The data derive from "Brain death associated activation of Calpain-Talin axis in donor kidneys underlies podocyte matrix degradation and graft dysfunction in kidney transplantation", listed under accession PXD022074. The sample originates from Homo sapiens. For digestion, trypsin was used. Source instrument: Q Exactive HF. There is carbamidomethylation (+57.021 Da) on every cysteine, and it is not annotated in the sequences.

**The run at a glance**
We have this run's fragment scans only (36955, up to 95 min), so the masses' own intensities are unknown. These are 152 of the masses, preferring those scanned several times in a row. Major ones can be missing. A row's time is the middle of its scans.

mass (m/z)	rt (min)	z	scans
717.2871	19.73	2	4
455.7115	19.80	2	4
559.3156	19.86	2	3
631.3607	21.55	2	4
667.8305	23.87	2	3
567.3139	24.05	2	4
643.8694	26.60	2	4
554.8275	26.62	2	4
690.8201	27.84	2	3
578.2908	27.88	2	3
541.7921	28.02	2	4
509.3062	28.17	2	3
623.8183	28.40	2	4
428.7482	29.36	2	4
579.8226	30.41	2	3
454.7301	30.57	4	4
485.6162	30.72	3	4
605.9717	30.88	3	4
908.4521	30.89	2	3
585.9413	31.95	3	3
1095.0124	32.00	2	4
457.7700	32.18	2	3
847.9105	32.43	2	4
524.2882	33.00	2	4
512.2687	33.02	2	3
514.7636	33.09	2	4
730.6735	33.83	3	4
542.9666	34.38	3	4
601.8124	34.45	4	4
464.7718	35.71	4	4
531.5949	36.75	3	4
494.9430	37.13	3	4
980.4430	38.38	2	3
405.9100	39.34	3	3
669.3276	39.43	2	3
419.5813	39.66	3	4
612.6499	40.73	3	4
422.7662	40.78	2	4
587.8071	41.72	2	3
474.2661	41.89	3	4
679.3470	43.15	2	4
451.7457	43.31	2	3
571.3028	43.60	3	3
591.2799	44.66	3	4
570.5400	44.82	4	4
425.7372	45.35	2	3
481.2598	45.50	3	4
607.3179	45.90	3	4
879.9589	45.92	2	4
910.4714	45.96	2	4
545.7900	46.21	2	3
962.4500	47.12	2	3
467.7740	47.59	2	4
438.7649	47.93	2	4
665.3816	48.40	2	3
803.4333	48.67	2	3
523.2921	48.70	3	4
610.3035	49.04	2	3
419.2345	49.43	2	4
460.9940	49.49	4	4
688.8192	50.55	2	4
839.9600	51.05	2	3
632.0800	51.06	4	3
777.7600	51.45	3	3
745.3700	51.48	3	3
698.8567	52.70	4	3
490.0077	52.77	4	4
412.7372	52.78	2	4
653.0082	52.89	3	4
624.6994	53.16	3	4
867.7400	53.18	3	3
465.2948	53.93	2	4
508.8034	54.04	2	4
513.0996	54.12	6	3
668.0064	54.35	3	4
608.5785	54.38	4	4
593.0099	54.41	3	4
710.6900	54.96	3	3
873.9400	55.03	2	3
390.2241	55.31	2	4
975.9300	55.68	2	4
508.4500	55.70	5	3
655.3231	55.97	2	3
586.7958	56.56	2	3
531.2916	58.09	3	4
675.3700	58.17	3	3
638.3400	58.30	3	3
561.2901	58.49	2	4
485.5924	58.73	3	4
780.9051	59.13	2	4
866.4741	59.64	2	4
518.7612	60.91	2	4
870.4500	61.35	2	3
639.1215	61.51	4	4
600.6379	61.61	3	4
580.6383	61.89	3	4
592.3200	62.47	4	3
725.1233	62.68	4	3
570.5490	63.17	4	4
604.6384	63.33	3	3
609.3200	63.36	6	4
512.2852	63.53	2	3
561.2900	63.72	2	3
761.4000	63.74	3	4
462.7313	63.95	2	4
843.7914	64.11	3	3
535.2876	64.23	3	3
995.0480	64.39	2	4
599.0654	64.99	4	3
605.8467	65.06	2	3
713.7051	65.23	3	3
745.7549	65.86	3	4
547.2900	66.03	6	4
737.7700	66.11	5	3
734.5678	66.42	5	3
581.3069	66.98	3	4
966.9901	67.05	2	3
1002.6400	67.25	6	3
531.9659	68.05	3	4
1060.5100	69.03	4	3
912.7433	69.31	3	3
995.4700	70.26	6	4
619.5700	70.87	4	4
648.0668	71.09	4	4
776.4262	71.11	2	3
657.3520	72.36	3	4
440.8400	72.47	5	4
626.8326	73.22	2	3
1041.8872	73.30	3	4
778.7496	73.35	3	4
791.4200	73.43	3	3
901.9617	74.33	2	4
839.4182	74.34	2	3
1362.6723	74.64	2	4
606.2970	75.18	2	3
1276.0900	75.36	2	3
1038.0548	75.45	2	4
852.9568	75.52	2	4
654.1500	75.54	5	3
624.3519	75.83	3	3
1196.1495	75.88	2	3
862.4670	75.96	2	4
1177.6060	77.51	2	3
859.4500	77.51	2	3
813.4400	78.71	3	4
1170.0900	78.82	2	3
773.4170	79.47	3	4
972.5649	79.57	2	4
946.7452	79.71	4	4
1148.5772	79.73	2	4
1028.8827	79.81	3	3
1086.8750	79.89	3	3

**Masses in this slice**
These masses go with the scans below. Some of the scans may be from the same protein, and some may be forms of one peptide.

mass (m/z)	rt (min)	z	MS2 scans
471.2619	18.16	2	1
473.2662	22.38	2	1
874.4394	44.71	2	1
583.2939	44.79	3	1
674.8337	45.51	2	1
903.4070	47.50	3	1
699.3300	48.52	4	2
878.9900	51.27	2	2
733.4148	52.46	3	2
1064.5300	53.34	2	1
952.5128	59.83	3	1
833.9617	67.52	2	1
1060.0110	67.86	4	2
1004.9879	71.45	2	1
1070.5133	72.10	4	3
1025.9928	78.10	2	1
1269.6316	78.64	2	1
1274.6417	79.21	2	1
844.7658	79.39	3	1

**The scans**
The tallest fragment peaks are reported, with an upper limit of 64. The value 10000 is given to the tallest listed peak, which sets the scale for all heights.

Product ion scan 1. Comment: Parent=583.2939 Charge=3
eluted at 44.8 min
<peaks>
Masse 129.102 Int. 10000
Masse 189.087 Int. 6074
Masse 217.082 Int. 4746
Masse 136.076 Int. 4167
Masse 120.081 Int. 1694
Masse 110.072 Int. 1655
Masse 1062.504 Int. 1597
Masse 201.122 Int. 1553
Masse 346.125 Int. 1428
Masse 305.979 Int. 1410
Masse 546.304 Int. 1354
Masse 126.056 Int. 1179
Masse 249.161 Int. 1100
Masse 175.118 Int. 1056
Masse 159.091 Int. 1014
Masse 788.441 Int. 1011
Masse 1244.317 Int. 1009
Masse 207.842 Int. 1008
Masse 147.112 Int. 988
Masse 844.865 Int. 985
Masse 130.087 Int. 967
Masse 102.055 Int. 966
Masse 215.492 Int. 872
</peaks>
Interpretation: SEEVLKNCEIVNWK
P(correct): 90%
Assigned peaks: 102.055 [immonium E] | 129.102 [y1-18] | 130.087 [y1-17] | 147.112 [y1] | 159.091 [immonium W] | 189.087 [a2] | 217.082 [b2] | 346.125 [b3] | 546.304 [y4] | 1062.504 [y8]

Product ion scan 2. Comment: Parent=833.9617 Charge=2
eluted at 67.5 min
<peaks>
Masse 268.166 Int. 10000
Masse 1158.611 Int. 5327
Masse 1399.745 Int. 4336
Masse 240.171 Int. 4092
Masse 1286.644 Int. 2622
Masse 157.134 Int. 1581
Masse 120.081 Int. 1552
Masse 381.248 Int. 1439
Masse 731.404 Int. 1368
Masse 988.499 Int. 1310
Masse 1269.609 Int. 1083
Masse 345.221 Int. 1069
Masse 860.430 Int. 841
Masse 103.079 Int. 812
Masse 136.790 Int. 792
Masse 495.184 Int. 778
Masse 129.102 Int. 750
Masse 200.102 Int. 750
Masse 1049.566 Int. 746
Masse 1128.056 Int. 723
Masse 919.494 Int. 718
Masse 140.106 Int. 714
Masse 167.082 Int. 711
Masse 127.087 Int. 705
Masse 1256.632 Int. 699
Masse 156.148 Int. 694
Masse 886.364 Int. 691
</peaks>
Interpretation: [Delta:H(2)C(2)]-LQIQGLQESLGEGIR
P(correct): 80%
Assigned peaks: 140.106 [b1] | 240.171 [a2] | 268.166 [b2] | 345.221 [y3] | 381.248 [b3] | 731.404 [y7] | 919.494 [b8-17] | 988.499 [y9] | 1158.611 [y11] | 1399.745 [y13]

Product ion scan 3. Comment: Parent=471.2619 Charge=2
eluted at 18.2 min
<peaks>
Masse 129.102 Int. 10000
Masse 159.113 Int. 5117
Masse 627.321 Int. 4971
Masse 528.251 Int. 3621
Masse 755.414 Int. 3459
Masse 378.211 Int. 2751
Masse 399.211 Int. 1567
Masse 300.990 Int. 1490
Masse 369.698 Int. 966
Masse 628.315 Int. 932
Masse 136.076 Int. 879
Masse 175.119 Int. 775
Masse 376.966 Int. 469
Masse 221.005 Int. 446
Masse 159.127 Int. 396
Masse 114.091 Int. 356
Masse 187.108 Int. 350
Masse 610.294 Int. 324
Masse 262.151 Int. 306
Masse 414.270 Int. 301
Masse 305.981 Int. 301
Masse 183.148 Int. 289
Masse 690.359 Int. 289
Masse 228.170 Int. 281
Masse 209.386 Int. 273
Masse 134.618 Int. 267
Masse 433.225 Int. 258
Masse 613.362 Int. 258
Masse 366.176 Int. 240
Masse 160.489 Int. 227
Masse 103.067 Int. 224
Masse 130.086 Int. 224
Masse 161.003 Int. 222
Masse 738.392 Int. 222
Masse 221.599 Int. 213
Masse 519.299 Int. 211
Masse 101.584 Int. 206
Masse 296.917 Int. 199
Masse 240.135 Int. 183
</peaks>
Interpretation: SVKVEHSR
P(correct): 99%
Assigned peaks: 159.113 [a2] | 175.119 [y1] | 187.108 [b2] | 228.170 [int(VK)] | 262.151 [y2] | 366.176 [int(VEH)] | 369.698 [y6-17^2] | 378.211 [y6^2] | 399.211 [y3] | 414.270 [b4] | 528.251 [y4] | 610.294 [y5-17] | 627.321 [y5] | 738.392 [y6-17] | 755.414 [y6]

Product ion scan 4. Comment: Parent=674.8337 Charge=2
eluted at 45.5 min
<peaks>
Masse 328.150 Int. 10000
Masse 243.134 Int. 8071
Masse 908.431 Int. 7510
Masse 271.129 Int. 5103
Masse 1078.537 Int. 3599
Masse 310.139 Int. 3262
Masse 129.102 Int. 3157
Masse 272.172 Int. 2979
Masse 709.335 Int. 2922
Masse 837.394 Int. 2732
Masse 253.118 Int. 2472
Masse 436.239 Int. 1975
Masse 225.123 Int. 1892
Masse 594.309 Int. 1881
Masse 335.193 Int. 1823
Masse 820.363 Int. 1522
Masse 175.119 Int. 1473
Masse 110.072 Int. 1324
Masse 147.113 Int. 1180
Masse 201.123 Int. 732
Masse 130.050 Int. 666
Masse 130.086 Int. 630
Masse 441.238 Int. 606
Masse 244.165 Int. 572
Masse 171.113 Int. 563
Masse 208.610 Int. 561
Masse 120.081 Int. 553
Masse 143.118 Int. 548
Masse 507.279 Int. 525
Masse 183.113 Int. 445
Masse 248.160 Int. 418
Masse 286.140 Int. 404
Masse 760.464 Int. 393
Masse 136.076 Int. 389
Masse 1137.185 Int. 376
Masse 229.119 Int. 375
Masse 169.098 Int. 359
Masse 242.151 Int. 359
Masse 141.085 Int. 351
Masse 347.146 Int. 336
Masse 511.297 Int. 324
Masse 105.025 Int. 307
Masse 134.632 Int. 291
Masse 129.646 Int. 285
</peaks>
Interpretation: [Acetyl]-DLGLAQDSATSTK
P(correct): 55%
Assigned peaks: 129.102 [y1-18] | 130.050 [a1] | 130.086 [y1-17] | 143.118 [int(LG-28)] | 147.113 [y1] | 171.113 [int(LG)] | 242.151 [int(GLA)] | 243.134 [a2] | 248.160 [y2] | 253.118 [b2-18] | 271.129 [b2] | 310.139 [b3-18] | 328.150 [b3] | 335.193 [y3] | 436.239 [y4] | 441.238 [b4] | 507.279 [y5] | 594.309 [y6] | 709.335 [y7] | 820.363 [y8-17] | 837.394 [y8] | 908.431 [y9] | 1078.537 [y11]

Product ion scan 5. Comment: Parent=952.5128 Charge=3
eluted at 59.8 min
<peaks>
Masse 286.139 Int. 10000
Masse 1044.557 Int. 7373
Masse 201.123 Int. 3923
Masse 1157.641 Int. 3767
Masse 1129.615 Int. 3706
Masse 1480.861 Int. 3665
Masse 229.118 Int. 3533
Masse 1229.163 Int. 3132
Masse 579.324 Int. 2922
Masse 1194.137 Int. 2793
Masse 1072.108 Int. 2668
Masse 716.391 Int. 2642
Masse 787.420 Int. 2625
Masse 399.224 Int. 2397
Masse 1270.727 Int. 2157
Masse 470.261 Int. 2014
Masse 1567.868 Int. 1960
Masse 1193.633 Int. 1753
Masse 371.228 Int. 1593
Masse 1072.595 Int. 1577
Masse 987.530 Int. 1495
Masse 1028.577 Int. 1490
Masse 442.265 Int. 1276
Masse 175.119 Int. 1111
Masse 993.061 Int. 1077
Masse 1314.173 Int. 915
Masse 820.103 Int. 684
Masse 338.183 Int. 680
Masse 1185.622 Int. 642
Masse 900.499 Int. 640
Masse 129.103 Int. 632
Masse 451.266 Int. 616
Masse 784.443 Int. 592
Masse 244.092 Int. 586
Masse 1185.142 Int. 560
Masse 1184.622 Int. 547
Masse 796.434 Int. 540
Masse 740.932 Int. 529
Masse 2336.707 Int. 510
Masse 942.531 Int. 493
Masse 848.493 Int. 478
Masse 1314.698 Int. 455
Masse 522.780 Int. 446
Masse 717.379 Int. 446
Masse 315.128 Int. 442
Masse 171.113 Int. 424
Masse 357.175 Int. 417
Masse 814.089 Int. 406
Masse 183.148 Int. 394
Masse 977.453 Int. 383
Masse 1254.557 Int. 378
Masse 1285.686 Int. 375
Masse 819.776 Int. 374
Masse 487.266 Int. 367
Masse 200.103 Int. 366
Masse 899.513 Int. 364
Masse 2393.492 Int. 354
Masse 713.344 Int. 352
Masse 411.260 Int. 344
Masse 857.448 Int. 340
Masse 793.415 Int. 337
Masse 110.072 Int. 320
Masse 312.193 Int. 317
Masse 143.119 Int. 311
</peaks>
Interpretation: DLGLAQDSATSTKSPILLGSLAHQIYR
P(correct): 99%
Assigned peaks: 110.072 [immonium H] | 143.119 [int(LG-28)] | 171.113 [int(LG)] | 175.119 [y1] | 200.103 [int(AQ)] | 201.123 [a2] | 229.118 [b2] | 244.092 [int(QD)] | 286.139 [b3] | 315.128 [int(AQD)] | 338.183 [y2] | 371.228 [a4] | 399.224 [b4] | 411.260 [int(SPIL)] | 442.265 [a5] | 451.266 [y3] | 470.261 [b5] | 522.780 [y9^2] | 579.324 [y4] | 713.344 [b7] | 716.391 [y5] | 740.932 [y13^2] | 784.443 [y14^2] | 787.420 [y6] | 793.415 [b16^2] | 848.493 [y15^2] | 900.499 [y7] | 942.531 [y17^2] | 987.530 [y8] | 993.061 [y18^2] | 1028.577 [y19^2] | 1044.557 [y9] | 1072.108 [y20^2] | 1129.615 [y21^2] | 1157.641 [y10] | 1184.622 [y22-18^2] | 1185.142 [y22-17^2] | 1193.633 [y22^2] | 1194.137 [b24-18^2] | 1229.163 [y23^2] | 1270.727 [y11] | 1285.686 [y24^2] | 1480.861 [y13]

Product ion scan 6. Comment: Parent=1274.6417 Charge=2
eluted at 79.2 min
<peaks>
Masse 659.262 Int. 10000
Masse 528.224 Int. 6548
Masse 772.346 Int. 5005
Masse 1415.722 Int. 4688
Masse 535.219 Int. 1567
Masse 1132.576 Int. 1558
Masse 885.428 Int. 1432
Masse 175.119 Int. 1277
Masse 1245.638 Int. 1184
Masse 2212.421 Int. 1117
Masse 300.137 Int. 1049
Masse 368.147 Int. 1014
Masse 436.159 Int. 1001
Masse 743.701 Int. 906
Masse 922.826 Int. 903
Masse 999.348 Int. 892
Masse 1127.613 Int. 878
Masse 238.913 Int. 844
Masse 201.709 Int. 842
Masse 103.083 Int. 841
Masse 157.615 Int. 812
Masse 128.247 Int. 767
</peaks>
Interpretation: [Delta:H(2)C(2)]-ICNNMLLAISM[Oxidation]IGTAEAMNLGIR
P(correct): 40%
Assigned peaks: 175.119 [y1] | 300.137 [b2] | 528.224 [b4] | 659.262 [b5] | 772.346 [b6] | 885.428 [b7] | 1132.576 [y11] | 1415.722 [y14-64]

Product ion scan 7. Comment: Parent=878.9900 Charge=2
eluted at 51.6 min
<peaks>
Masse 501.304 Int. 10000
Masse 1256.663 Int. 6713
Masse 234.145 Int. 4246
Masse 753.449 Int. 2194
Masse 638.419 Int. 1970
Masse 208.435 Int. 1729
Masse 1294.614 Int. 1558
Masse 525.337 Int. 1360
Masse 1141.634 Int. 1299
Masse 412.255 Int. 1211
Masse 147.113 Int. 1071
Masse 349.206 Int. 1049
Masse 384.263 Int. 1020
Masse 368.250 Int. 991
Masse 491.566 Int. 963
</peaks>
Interpretation: [Delta:H(2)C(2)]-KGSLLIDSSTIDPAVSK
P(correct): 75%
Assigned peaks: 147.113 [y1] | 234.145 [y2] | 384.263 [a4] | 412.255 [b4] | 501.304 [y5] | 525.337 [b5] | 638.419 [b6] | 753.449 [b7] | 1141.634 [b11] | 1256.663 [b12]

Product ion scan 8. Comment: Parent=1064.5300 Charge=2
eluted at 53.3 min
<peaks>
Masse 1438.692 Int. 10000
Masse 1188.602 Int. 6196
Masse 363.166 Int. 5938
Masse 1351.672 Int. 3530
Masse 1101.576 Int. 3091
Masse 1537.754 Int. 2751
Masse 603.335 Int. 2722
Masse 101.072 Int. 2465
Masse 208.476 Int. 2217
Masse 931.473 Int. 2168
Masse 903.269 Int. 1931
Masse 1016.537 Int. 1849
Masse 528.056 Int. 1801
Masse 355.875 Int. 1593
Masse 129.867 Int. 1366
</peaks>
Interpretation: YAQLDVSYSGLVNDNWKR
P(correct): 90%
Assigned peaks: 101.072 [immonium Q] | 363.166 [b3] | 603.335 [y4] | 931.473 [y7] | 1101.576 [y9] | 1188.602 [y10] | 1351.672 [y11] | 1438.692 [y12] | 1537.754 [y13]

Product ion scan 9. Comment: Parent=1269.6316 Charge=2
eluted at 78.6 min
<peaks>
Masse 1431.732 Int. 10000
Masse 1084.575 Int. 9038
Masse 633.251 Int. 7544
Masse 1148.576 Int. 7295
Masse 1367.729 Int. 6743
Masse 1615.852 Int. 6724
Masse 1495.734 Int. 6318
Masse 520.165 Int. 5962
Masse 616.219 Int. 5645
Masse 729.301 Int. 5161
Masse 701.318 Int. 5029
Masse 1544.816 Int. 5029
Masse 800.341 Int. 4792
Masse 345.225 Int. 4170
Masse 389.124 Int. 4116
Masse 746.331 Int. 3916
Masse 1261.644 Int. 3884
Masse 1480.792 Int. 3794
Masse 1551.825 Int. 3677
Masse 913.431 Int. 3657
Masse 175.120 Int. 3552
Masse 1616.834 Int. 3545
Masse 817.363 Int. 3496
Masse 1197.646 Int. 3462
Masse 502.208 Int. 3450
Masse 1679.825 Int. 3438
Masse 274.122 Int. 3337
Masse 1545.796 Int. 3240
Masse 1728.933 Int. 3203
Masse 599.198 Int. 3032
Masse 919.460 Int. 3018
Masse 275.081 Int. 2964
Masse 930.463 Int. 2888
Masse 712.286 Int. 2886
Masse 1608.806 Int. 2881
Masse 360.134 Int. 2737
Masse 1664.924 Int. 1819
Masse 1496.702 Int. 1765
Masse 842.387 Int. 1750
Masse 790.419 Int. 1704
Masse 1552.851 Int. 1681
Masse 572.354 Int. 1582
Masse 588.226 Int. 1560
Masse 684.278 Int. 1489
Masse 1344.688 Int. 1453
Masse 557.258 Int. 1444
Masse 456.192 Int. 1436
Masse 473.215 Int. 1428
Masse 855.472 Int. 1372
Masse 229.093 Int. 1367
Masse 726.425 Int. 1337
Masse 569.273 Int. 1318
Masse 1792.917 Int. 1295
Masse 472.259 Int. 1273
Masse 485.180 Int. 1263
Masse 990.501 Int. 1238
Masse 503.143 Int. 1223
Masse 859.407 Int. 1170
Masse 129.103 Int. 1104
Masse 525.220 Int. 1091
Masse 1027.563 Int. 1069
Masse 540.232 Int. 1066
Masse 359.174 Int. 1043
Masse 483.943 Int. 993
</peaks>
Interpretation: ICNNMLLAISM[Oxidation]IGTAEAM[Oxidation]NLGIR
P(correct): 99%
Assigned peaks: 175.120 [y1] | 274.122 [b2] | 345.225 [y3] | 359.174 [int(NML)] | 360.134 [int(NNM)] | 389.124 [int(CNN)] | 472.259 [int(NMLL)] | 473.215 [int(NNML)] | 485.180 [b4-17] | 502.208 [b4] | 520.165 [int(CNNM)] | 572.354 [y5] | 616.219 [b5-17] | 633.251 [b5] | 726.425 [y7-64] | 729.301 [b6-17] | 746.331 [b6] | 790.419 [y7] | 842.387 [b7-17] | 855.472 [y8-64] | 859.407 [b7] | 913.431 [b8-17] | 919.460 [y8] | 930.463 [b8] | 990.501 [y9] | 1084.575 [y11-64] | 1148.576 [y11] | 1261.644 [y12] | 1344.688 [y13-64] | 1431.732 [y14-64] | 1495.734 [y14] | 1544.816 [y15-64] | 1608.806 [y15] | 1615.852 [y16-64] | 1679.825 [y16] | 1728.933 [y17-64] | 1792.917 [y17]

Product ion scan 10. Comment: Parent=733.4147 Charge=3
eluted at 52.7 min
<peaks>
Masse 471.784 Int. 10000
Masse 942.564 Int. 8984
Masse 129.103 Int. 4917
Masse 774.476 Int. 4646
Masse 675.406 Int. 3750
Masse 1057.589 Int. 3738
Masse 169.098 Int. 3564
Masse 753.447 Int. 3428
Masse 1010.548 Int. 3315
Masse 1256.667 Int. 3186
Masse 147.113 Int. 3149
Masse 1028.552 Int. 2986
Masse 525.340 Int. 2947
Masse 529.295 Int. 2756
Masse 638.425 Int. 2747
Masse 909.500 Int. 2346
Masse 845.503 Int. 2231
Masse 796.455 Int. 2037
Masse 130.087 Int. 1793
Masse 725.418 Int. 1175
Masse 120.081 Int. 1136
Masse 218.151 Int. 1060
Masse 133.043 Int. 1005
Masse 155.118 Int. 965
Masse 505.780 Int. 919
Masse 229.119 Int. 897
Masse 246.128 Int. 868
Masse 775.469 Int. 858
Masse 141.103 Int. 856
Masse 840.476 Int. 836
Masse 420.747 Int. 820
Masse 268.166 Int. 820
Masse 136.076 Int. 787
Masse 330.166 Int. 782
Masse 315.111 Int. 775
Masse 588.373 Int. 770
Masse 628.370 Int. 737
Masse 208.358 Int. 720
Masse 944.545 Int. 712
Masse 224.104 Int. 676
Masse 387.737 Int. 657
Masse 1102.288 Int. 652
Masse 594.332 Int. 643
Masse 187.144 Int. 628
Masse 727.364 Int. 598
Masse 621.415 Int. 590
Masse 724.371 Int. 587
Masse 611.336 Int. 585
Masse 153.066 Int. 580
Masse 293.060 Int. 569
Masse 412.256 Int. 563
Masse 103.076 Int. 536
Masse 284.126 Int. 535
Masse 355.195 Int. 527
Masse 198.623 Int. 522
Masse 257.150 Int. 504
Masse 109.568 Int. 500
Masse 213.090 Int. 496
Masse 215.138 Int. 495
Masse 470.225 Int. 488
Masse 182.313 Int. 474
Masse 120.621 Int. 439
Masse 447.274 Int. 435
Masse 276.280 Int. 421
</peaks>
Interpretation: [Delta:H(2)C(2)]-KGSLLIDSSTIDPAVSKELAK
P(correct): 70%
Assigned peaks: 129.103 [y1-18] | 130.087 [y1-17] | 141.103 [int(PA-28)] | 147.113 [y1] | 155.118 [b1] | 169.098 [int(PA)] | 187.144 [int(TI-28)] | 215.138 [int(TI)] | 218.151 [y2] | 229.119 [int(ID)] | 268.166 [int(PAV)] | 284.126 [int(DPA)] | 330.166 [int(TID)] | 355.195 [int(PAVS)] | 387.737 [y7^2] | 412.256 [b4] | 420.747 [b8^2] | 471.784 [y9^2] | 505.780 [b10-18^2] | 525.340 [b5] | 529.295 [y10^2] | 588.373 [y5] | 638.425 [b6] | 675.406 [y6] | 753.447 [b7] | 774.476 [y7] | 840.476 [b8] | 845.503 [y8] | 909.500 [b9-18] | 942.564 [y9] | 1010.548 [b10-18] | 1028.552 [b10] | 1057.589 [y10] | 1256.667 [b12]

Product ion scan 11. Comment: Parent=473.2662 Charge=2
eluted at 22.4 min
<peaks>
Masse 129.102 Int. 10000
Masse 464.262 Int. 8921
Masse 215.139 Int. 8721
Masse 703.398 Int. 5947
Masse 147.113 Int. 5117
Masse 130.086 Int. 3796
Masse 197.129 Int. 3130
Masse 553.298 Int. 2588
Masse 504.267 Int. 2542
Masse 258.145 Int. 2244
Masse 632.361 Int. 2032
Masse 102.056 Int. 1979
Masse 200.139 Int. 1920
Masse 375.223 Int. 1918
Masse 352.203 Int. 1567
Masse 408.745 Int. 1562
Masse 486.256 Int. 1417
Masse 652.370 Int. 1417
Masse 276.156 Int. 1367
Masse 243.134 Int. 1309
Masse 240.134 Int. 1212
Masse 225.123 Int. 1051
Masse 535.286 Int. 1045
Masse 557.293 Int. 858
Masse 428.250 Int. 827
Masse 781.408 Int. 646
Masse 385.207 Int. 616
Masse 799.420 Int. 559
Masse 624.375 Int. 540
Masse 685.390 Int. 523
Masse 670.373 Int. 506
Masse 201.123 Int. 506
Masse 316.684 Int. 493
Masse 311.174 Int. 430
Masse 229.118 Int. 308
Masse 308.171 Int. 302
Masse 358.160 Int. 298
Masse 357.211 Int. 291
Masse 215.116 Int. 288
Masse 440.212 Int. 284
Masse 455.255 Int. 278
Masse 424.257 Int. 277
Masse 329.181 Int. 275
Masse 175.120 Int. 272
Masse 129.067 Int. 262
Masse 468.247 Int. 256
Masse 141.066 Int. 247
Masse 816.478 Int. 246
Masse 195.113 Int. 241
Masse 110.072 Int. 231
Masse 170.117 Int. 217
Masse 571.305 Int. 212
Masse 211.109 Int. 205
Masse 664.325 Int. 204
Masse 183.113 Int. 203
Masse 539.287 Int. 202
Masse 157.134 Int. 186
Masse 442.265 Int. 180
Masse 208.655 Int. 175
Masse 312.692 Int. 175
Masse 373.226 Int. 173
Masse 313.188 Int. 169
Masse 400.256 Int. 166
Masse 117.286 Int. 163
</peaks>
Interpretation: ELAKEVEK
P(correct): 99%
Assigned peaks: 102.056 [a1] | 129.102 [y1-18] | 130.086 [y1-17] | 147.113 [y1] | 200.139 [int(AK)] | 201.123 [int(EV-28)] | 211.109 [int(EV-18)] | 215.139 [a2] | 225.123 [b2-18] | 229.118 [int(EV)] | 243.134 [b2] | 258.145 [y2-18] | 276.156 [y2] | 308.171 [y5-17^2] | 311.174 [int(AKE-18)] | 316.684 [y5^2] | 329.181 [int(AKE)] | 352.203 [y6^2] | 357.211 [y3-18] | 358.160 [int(EVE)] | 375.223 [y3] | 408.745 [y7^2] | 424.257 [b4-18] | 428.250 [int(AKEV)] | 442.265 [b4] | 464.262 [precursor-18^2] | 486.256 [y4-18] | 504.267 [y4] | 553.298 [b5-18] | 571.305 [b5] | 632.361 [y5] | 652.370 [b6-18] | 670.373 [b6] | 685.390 [y6-18] | 703.398 [y6] | 781.408 [b7-18] | 799.420 [b7] | 816.478 [y7]

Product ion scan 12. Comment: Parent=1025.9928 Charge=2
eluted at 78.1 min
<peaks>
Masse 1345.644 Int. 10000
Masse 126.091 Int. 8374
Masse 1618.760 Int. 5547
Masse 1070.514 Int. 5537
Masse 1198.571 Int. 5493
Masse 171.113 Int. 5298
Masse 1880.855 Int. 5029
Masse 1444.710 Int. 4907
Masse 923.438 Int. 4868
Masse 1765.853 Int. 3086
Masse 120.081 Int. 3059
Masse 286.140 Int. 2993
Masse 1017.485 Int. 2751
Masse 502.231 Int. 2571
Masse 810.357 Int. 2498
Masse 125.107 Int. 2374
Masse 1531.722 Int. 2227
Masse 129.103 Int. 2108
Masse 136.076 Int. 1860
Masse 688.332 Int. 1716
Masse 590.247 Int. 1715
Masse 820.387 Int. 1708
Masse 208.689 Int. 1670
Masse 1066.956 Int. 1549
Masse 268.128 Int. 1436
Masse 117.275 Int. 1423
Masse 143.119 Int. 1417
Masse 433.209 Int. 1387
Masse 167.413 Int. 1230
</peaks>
Interpretation: [Acetyl]-KDFSSVFQFLREEETF
P(correct): 90%
Assigned peaks: 120.081 [immonium F] | 143.119 [a1] | 171.113 [b1] | 268.128 [b2-18] | 286.140 [b2] | 433.209 [b3] | 502.231 [b4-18] | 590.247 [b5-17] | 688.332 [b6-18] | 810.357 [y6] | 923.438 [y7] | 1017.485 [precursor-17^2] | 1070.514 [y8] | 1198.571 [y9] | 1345.644 [y10] | 1444.710 [y11] | 1531.722 [y12] | 1618.760 [y13] | 1765.853 [y14] | 1880.855 [y15]

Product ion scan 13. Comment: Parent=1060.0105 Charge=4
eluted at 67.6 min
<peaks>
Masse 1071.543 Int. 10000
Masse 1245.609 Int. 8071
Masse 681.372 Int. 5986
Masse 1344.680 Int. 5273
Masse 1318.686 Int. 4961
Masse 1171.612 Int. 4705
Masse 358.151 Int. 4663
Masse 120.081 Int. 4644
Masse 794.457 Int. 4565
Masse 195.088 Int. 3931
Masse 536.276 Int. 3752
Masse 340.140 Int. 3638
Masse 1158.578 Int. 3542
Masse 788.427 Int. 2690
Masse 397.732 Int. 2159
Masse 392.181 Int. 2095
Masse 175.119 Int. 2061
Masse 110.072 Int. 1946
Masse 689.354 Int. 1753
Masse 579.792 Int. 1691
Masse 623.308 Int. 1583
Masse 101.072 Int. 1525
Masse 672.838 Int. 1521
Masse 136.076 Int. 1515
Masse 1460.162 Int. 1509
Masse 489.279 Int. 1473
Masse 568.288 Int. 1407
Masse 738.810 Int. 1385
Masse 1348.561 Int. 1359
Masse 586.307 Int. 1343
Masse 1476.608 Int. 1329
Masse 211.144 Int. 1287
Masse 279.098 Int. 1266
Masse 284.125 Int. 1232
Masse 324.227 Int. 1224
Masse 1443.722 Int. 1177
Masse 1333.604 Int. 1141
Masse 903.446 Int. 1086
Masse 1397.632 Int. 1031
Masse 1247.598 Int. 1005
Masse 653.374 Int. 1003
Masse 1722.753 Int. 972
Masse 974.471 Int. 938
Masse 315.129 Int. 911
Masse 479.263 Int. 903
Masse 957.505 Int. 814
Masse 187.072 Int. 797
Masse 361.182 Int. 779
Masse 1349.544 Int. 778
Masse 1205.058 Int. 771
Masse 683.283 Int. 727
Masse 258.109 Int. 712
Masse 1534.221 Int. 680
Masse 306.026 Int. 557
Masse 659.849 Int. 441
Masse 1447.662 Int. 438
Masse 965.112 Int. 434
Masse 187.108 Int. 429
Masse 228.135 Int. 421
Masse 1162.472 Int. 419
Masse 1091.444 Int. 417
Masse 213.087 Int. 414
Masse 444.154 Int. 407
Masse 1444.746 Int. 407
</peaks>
Interpretation: HGYPLIIYDVFPDACKEFQDAGEQVVSSPADVAEKADR
P(correct): 99%
Assigned peaks: 101.072 [immonium Q] | 110.072 [immonium H] | 120.081 [immonium F] | 136.076 [immonium Y] | 175.119 [y1] | 187.072 [int(DA)] | 187.108 [int(VS)] | 195.088 [b2] | 211.144 [int(PL)] | 213.087 [int(PD)] | 228.135 [int(QV)] | 258.109 [int(EQ)] | 279.098 [int(YD)] | 284.125 [int(PDA)] | 315.129 [int(QDA)] | 324.227 [int(PLI)] | 340.140 [b3-18] | 358.151 [b3] | 361.182 [y3] | 392.181 [int(IYD)] | 397.732 [b7^2] | 444.154 [int(PDAC)] | 479.263 [b8^2] | 489.279 [y4] | 536.276 [y10^2] | 568.288 [b5] | 579.792 [y11^2] | 586.307 [b10^2] | 623.308 [y12^2] | 653.374 [a6] | 659.849 [b11^2] | 672.838 [y13^2] | 681.372 [b6] | 689.354 [y6] | 788.427 [y7] | 794.457 [b7] | 903.446 [y8] | 957.505 [b8] | 965.112 [b25^3] | 1071.543 [y10] | 1158.578 [y11] | 1171.612 [b10] | 1205.058 [b20^2] | 1245.609 [y12] | 1318.686 [b11] | 1333.604 [b23^2] | 1344.680 [y13] | 1397.632 [b24^2] | 1443.722 [y14] | 1460.162 [y27^2]

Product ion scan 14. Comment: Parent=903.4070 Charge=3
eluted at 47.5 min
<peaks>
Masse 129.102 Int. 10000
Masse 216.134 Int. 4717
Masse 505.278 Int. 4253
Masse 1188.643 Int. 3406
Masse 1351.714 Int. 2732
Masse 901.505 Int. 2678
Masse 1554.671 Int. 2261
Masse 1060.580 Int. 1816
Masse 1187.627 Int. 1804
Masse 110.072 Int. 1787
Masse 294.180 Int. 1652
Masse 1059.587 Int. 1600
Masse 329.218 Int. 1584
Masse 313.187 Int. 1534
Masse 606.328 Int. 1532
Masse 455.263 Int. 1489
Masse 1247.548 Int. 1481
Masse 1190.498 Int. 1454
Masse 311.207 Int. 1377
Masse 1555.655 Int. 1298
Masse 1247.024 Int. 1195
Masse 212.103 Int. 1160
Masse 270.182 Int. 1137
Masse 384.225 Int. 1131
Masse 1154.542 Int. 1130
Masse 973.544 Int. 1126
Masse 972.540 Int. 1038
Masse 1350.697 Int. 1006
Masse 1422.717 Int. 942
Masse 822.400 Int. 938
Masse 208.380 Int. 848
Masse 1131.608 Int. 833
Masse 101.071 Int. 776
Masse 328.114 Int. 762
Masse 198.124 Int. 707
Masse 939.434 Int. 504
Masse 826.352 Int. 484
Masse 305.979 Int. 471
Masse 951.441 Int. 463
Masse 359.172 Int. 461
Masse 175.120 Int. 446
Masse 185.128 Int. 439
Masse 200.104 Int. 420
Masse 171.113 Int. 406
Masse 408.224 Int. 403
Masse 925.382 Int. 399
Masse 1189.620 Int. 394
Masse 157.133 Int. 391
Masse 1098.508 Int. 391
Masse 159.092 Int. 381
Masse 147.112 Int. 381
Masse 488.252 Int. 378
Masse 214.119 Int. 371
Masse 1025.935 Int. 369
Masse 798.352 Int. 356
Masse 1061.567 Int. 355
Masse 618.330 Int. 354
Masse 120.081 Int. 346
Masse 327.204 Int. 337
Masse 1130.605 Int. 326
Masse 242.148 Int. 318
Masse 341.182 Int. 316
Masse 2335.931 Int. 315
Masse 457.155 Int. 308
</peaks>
Interpretation: SKLGSWAETGHPDDEFESETPNFK
P(correct): 99%
Assigned peaks: 110.072 [immonium H] | 120.081 [immonium F] | 129.102 [y1-18] | 147.112 [y1] | 159.092 [immonium W] | 198.124 [b2-18] | 216.134 [b2] | 294.180 [y2] | 311.207 [b3-18] | 328.114 [int(PDD)] | 329.218 [b3] | 359.172 [int(PNF)] | 408.224 [y3] | 455.263 [b5-18] | 457.155 [int(PDDE)] | 488.252 [y4-17] | 505.278 [y4] | 606.328 [y5] | 822.400 [y7] | 925.382 [y16^2] | 951.441 [y8] | 1098.508 [y9] | 1154.542 [b11] | 1190.498 [y21^2] | 1247.024 [y22^2] | 1554.671 [y13]

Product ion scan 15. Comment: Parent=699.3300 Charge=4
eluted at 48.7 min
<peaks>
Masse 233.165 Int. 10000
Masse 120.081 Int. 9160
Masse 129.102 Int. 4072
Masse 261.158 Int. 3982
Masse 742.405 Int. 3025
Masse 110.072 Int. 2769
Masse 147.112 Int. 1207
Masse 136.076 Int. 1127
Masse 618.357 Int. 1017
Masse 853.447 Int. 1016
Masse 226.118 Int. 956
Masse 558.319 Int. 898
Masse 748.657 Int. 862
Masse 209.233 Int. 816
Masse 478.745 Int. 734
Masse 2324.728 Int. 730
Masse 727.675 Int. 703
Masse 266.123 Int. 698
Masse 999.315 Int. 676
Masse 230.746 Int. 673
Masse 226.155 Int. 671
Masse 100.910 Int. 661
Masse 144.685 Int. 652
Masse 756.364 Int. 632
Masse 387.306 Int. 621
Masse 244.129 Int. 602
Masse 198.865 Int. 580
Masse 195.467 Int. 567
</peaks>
Interpretation: not identified

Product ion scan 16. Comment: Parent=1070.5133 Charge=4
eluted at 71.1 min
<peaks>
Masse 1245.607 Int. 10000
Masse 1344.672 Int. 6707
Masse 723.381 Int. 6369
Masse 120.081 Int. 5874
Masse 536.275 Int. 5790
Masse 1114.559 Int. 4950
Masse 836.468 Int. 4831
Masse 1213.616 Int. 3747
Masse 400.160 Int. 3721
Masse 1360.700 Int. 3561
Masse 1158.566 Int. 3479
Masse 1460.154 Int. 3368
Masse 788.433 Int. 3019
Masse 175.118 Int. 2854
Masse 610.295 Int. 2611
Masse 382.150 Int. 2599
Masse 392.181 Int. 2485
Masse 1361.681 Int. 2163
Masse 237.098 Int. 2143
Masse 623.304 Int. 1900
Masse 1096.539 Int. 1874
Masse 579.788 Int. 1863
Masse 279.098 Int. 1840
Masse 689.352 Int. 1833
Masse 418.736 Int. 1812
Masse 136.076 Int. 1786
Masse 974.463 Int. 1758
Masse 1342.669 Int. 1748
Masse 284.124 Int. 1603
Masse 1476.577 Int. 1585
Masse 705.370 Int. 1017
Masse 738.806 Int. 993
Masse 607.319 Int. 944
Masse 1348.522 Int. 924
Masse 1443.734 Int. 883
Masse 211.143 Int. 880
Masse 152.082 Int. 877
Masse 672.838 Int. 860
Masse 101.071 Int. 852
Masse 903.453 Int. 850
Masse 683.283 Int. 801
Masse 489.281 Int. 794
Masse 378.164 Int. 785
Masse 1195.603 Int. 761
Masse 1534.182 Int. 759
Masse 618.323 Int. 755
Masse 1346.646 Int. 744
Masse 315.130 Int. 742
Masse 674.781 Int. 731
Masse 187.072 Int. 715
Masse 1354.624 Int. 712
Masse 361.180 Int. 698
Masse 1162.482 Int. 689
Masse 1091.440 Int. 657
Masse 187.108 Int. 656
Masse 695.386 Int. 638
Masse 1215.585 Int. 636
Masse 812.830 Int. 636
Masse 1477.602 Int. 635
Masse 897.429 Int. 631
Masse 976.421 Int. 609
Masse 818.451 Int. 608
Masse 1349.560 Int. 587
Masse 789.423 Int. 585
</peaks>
Interpretation: [Acetyl]-HGYPLIIYDVFPDACKEFQDAGEQVVSSPADVAEKADR
P(correct): 45%
Assigned peaks: 101.071 [immonium Q] | 120.081 [immonium F] | 136.076 [immonium Y] | 152.082 [a1] | 175.118 [y1] | 187.072 [int(DA)] | 187.108 [int(VS)] | 211.143 [int(PL)] | 237.098 [b2] | 279.098 [int(YD)] | 284.124 [int(PDA)] | 315.130 [int(QDA)] | 361.180 [y3] | 378.164 [int(YDV)] | 382.150 [b3-18] | 392.181 [int(IYD)] | 400.160 [b3] | 418.736 [b7^2] | 489.281 [y4] | 536.275 [y10^2] | 579.788 [y11^2] | 607.319 [b10^2] | 610.295 [b5] | 618.323 [y5] | 623.304 [y12^2] | 672.838 [y13^2] | 689.352 [y6] | 695.386 [a6] | 705.370 [b6-18] | 723.381 [b6] | 788.433 [y7] | 818.451 [b7-18] | 836.468 [b7] | 903.453 [y8] | 1096.539 [b9-18] | 1114.559 [b9] | 1158.566 [y11] | 1195.603 [b10-18] | 1213.616 [b10] | 1245.607 [y12] | 1342.669 [b11-18] | 1344.672 [y13] | 1354.624 [b23^2] | 1360.700 [b11] | 1443.734 [y14] | 1460.154 [y27^2]

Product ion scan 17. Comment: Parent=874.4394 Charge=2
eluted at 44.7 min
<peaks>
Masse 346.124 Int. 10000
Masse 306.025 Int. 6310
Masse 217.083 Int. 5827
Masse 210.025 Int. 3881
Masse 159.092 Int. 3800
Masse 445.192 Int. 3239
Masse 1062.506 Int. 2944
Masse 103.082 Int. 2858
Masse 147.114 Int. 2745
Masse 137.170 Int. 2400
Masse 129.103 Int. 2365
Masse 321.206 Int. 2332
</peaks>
Same neutral mass as scan 1, at another charge and at about the same time. Shared peaks include scan 1's b2, b3, y1 and y8.
Interpretation: SEEVLKNCEIVNWK
P(correct): 90%
Assigned peaks: 129.103 [y1-18] | 147.114 [y1] | 159.092 [immonium W] | 217.083 [b2] | 346.124 [b3] | 445.192 [b4] | 1062.506 [y8]

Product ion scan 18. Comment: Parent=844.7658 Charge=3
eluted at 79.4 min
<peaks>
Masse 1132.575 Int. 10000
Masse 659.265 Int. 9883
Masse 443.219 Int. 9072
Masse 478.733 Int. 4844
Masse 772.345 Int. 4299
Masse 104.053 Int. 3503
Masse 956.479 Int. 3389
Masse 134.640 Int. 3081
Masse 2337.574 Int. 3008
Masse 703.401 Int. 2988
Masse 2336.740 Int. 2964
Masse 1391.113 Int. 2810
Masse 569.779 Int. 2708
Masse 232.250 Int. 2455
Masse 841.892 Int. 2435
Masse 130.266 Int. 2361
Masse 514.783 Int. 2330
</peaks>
Interpretation: [Delta:H(2)C(2)]-ICNNMLLAISMIGTAEAMNLGIR
P(correct): 35%
Assigned peaks: 104.053 [immonium M] | 659.265 [b5] | 703.401 [y6] | 772.345 [b6] | 956.479 [b8] | 1132.575 [y11]

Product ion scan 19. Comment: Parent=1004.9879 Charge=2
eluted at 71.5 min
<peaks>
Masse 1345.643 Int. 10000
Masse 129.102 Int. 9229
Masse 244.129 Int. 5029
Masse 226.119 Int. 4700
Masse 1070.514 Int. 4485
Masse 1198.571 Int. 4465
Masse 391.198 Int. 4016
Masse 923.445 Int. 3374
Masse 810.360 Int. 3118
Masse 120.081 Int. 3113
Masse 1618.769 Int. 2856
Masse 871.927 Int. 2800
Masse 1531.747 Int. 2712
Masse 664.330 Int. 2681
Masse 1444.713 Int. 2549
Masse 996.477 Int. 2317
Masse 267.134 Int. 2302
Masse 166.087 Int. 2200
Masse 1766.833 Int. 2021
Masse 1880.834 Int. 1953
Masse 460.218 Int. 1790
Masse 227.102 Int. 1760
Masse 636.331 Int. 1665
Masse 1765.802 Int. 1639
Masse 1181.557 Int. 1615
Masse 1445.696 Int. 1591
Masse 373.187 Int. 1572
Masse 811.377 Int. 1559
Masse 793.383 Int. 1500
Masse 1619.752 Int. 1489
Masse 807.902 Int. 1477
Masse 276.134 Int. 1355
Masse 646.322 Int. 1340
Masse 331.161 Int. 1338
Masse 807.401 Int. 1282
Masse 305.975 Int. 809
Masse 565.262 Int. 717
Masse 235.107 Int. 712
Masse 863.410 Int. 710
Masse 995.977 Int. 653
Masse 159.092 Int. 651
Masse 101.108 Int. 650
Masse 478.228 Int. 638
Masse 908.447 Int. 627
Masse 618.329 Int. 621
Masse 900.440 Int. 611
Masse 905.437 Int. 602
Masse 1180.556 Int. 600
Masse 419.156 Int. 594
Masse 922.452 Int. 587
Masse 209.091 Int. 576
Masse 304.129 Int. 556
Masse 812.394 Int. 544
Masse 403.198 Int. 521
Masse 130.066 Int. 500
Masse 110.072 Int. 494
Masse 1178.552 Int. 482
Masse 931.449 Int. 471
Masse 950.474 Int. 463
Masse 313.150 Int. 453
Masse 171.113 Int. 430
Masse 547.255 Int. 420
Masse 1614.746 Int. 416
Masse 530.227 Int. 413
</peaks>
Against scan 12, the neutral mass is about 42.01 Da lighter. Recurring here: scan 12's y6, y7, y8, y9, y10, y11, y12 and y13. Moved by the same mass: that scan's b2 to 244.129, b3 to 391.198.
Interpretation: KDFSSVFQFLREEETF
P(correct): 98%
Assigned peaks: 101.108 [a1] | 120.081 [immonium F] | 166.087 [y1] | 226.119 [b2-18] | 227.102 [b2-17] | 235.107 [int(FS)] | 244.129 [b2] | 267.134 [y2] | 276.134 [int(FQ)] | 373.187 [b3-18] | 391.198 [b3] | 460.218 [b4-18] | 478.228 [b4] | 547.255 [b5-18] | 565.262 [b5] | 636.331 [a6] | 646.322 [b6-18] | 664.330 [b6] | 793.383 [b7-18] | 807.401 [b13^2] | 807.902 [b13^2 isotope] | 810.360 [y6] | 863.410 [b14-17^2] | 871.927 [b14^2] | 905.437 [y7-18] | 922.452 [b15^2] | 923.445 [y7] | 995.977 [precursor-18^2] | 996.477 [precursor-17^2] | 1070.514 [y8] | 1180.556 [y9-18] | 1181.557 [y9-17] | 1198.571 [y9] | 1345.643 [y10] | 1444.713 [y11] | 1531.747 [y12] | 1618.769 [y13]

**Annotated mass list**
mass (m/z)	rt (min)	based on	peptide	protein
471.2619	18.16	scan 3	SVKVEHSR	GLYATL1 (or a close relative)
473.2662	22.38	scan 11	ELAKEVEK	HIBADH
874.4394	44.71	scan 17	SEEVLKNCEIVNWK	GLYATL1
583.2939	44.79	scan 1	SEEVLKNCEIVNWK	GLYATL1
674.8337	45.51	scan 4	[Acetyl]-DLGLAQDSATSTK (uncertain)	HIBADH, if the peptide is right
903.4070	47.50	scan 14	SKLGSWAETGHPDDEFESETPNFK	GLYATL1
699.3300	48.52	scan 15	unknown	-
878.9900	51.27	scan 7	[Delta:H(2)C(2)]-KGSLLIDSSTIDPAVSK (uncertain)	HIBADH, if the peptide is right
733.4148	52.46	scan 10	[Delta:H(2)C(2)]-KGSLLIDSSTIDPAVSKELAK (uncertain)	HIBADH, if the peptide is right
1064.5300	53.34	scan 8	YAQLDVSYSGLVNDNWKR	GLYATL1
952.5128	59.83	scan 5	DLGLAQDSATSTKSPILLGSLAHQIYR	HIBADH
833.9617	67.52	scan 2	[Delta:H(2)C(2)]-LQIQGLQESLGEGIR (uncertain)	GLYATL1, if the peptide is right
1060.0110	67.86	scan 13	HGYPLIIYDVFPDACKEFQDAGEQVVSSPADVAEKADR	HIBADH
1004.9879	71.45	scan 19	KDFSSVFQFLREEETF	HIBADH
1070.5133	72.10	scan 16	[Acetyl]-HGYPLIIYDVFPDACKEFQDAGEQVVSSPADVAEKADR (only a guess)	HIBADH, if the peptide is right
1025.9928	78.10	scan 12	[Acetyl]-KDFSSVFQFLREEETF	HIBADH
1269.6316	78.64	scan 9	ICNNMLLAISM[Oxidation]IGTAEAM[Oxidation]NLGIR	HIBADH
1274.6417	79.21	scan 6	[Delta:H(2)C(2)]-ICNNMLLAISM[Oxidation]IGTAEAMNLGIR (only a guess)	HIBADH, if the peptide is right
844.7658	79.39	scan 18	[Delta:H(2)C(2)]-ICNNMLLAISMIGTAEAMNLGIR (only a guess)	HIBADH, if the peptide is right

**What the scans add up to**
- Scans 1, 3, 8, 14 and 17: 4 peptides of Glycine N-acyltransferase-like protein 1 (GLYATL1, Q969I3). These scans cover residues 85-98, 122-129 and 147-188 of its 302 residues. 1 of the peptides could also come from a close relative. Scan 2 may belong here too.
- Scans 5, 9, 11, 12, 13 and 19: 5 peptides of 3-hydroxyisobutyrate dehydrogenase, mitochondrial (HIBADH, P31937). These scans cover residues 61-98, 142-149, 210-232, 285-311 and 321-336 of its 336 residues. Scans 4, 6, 7, 10, 16 and 18 may belong here too.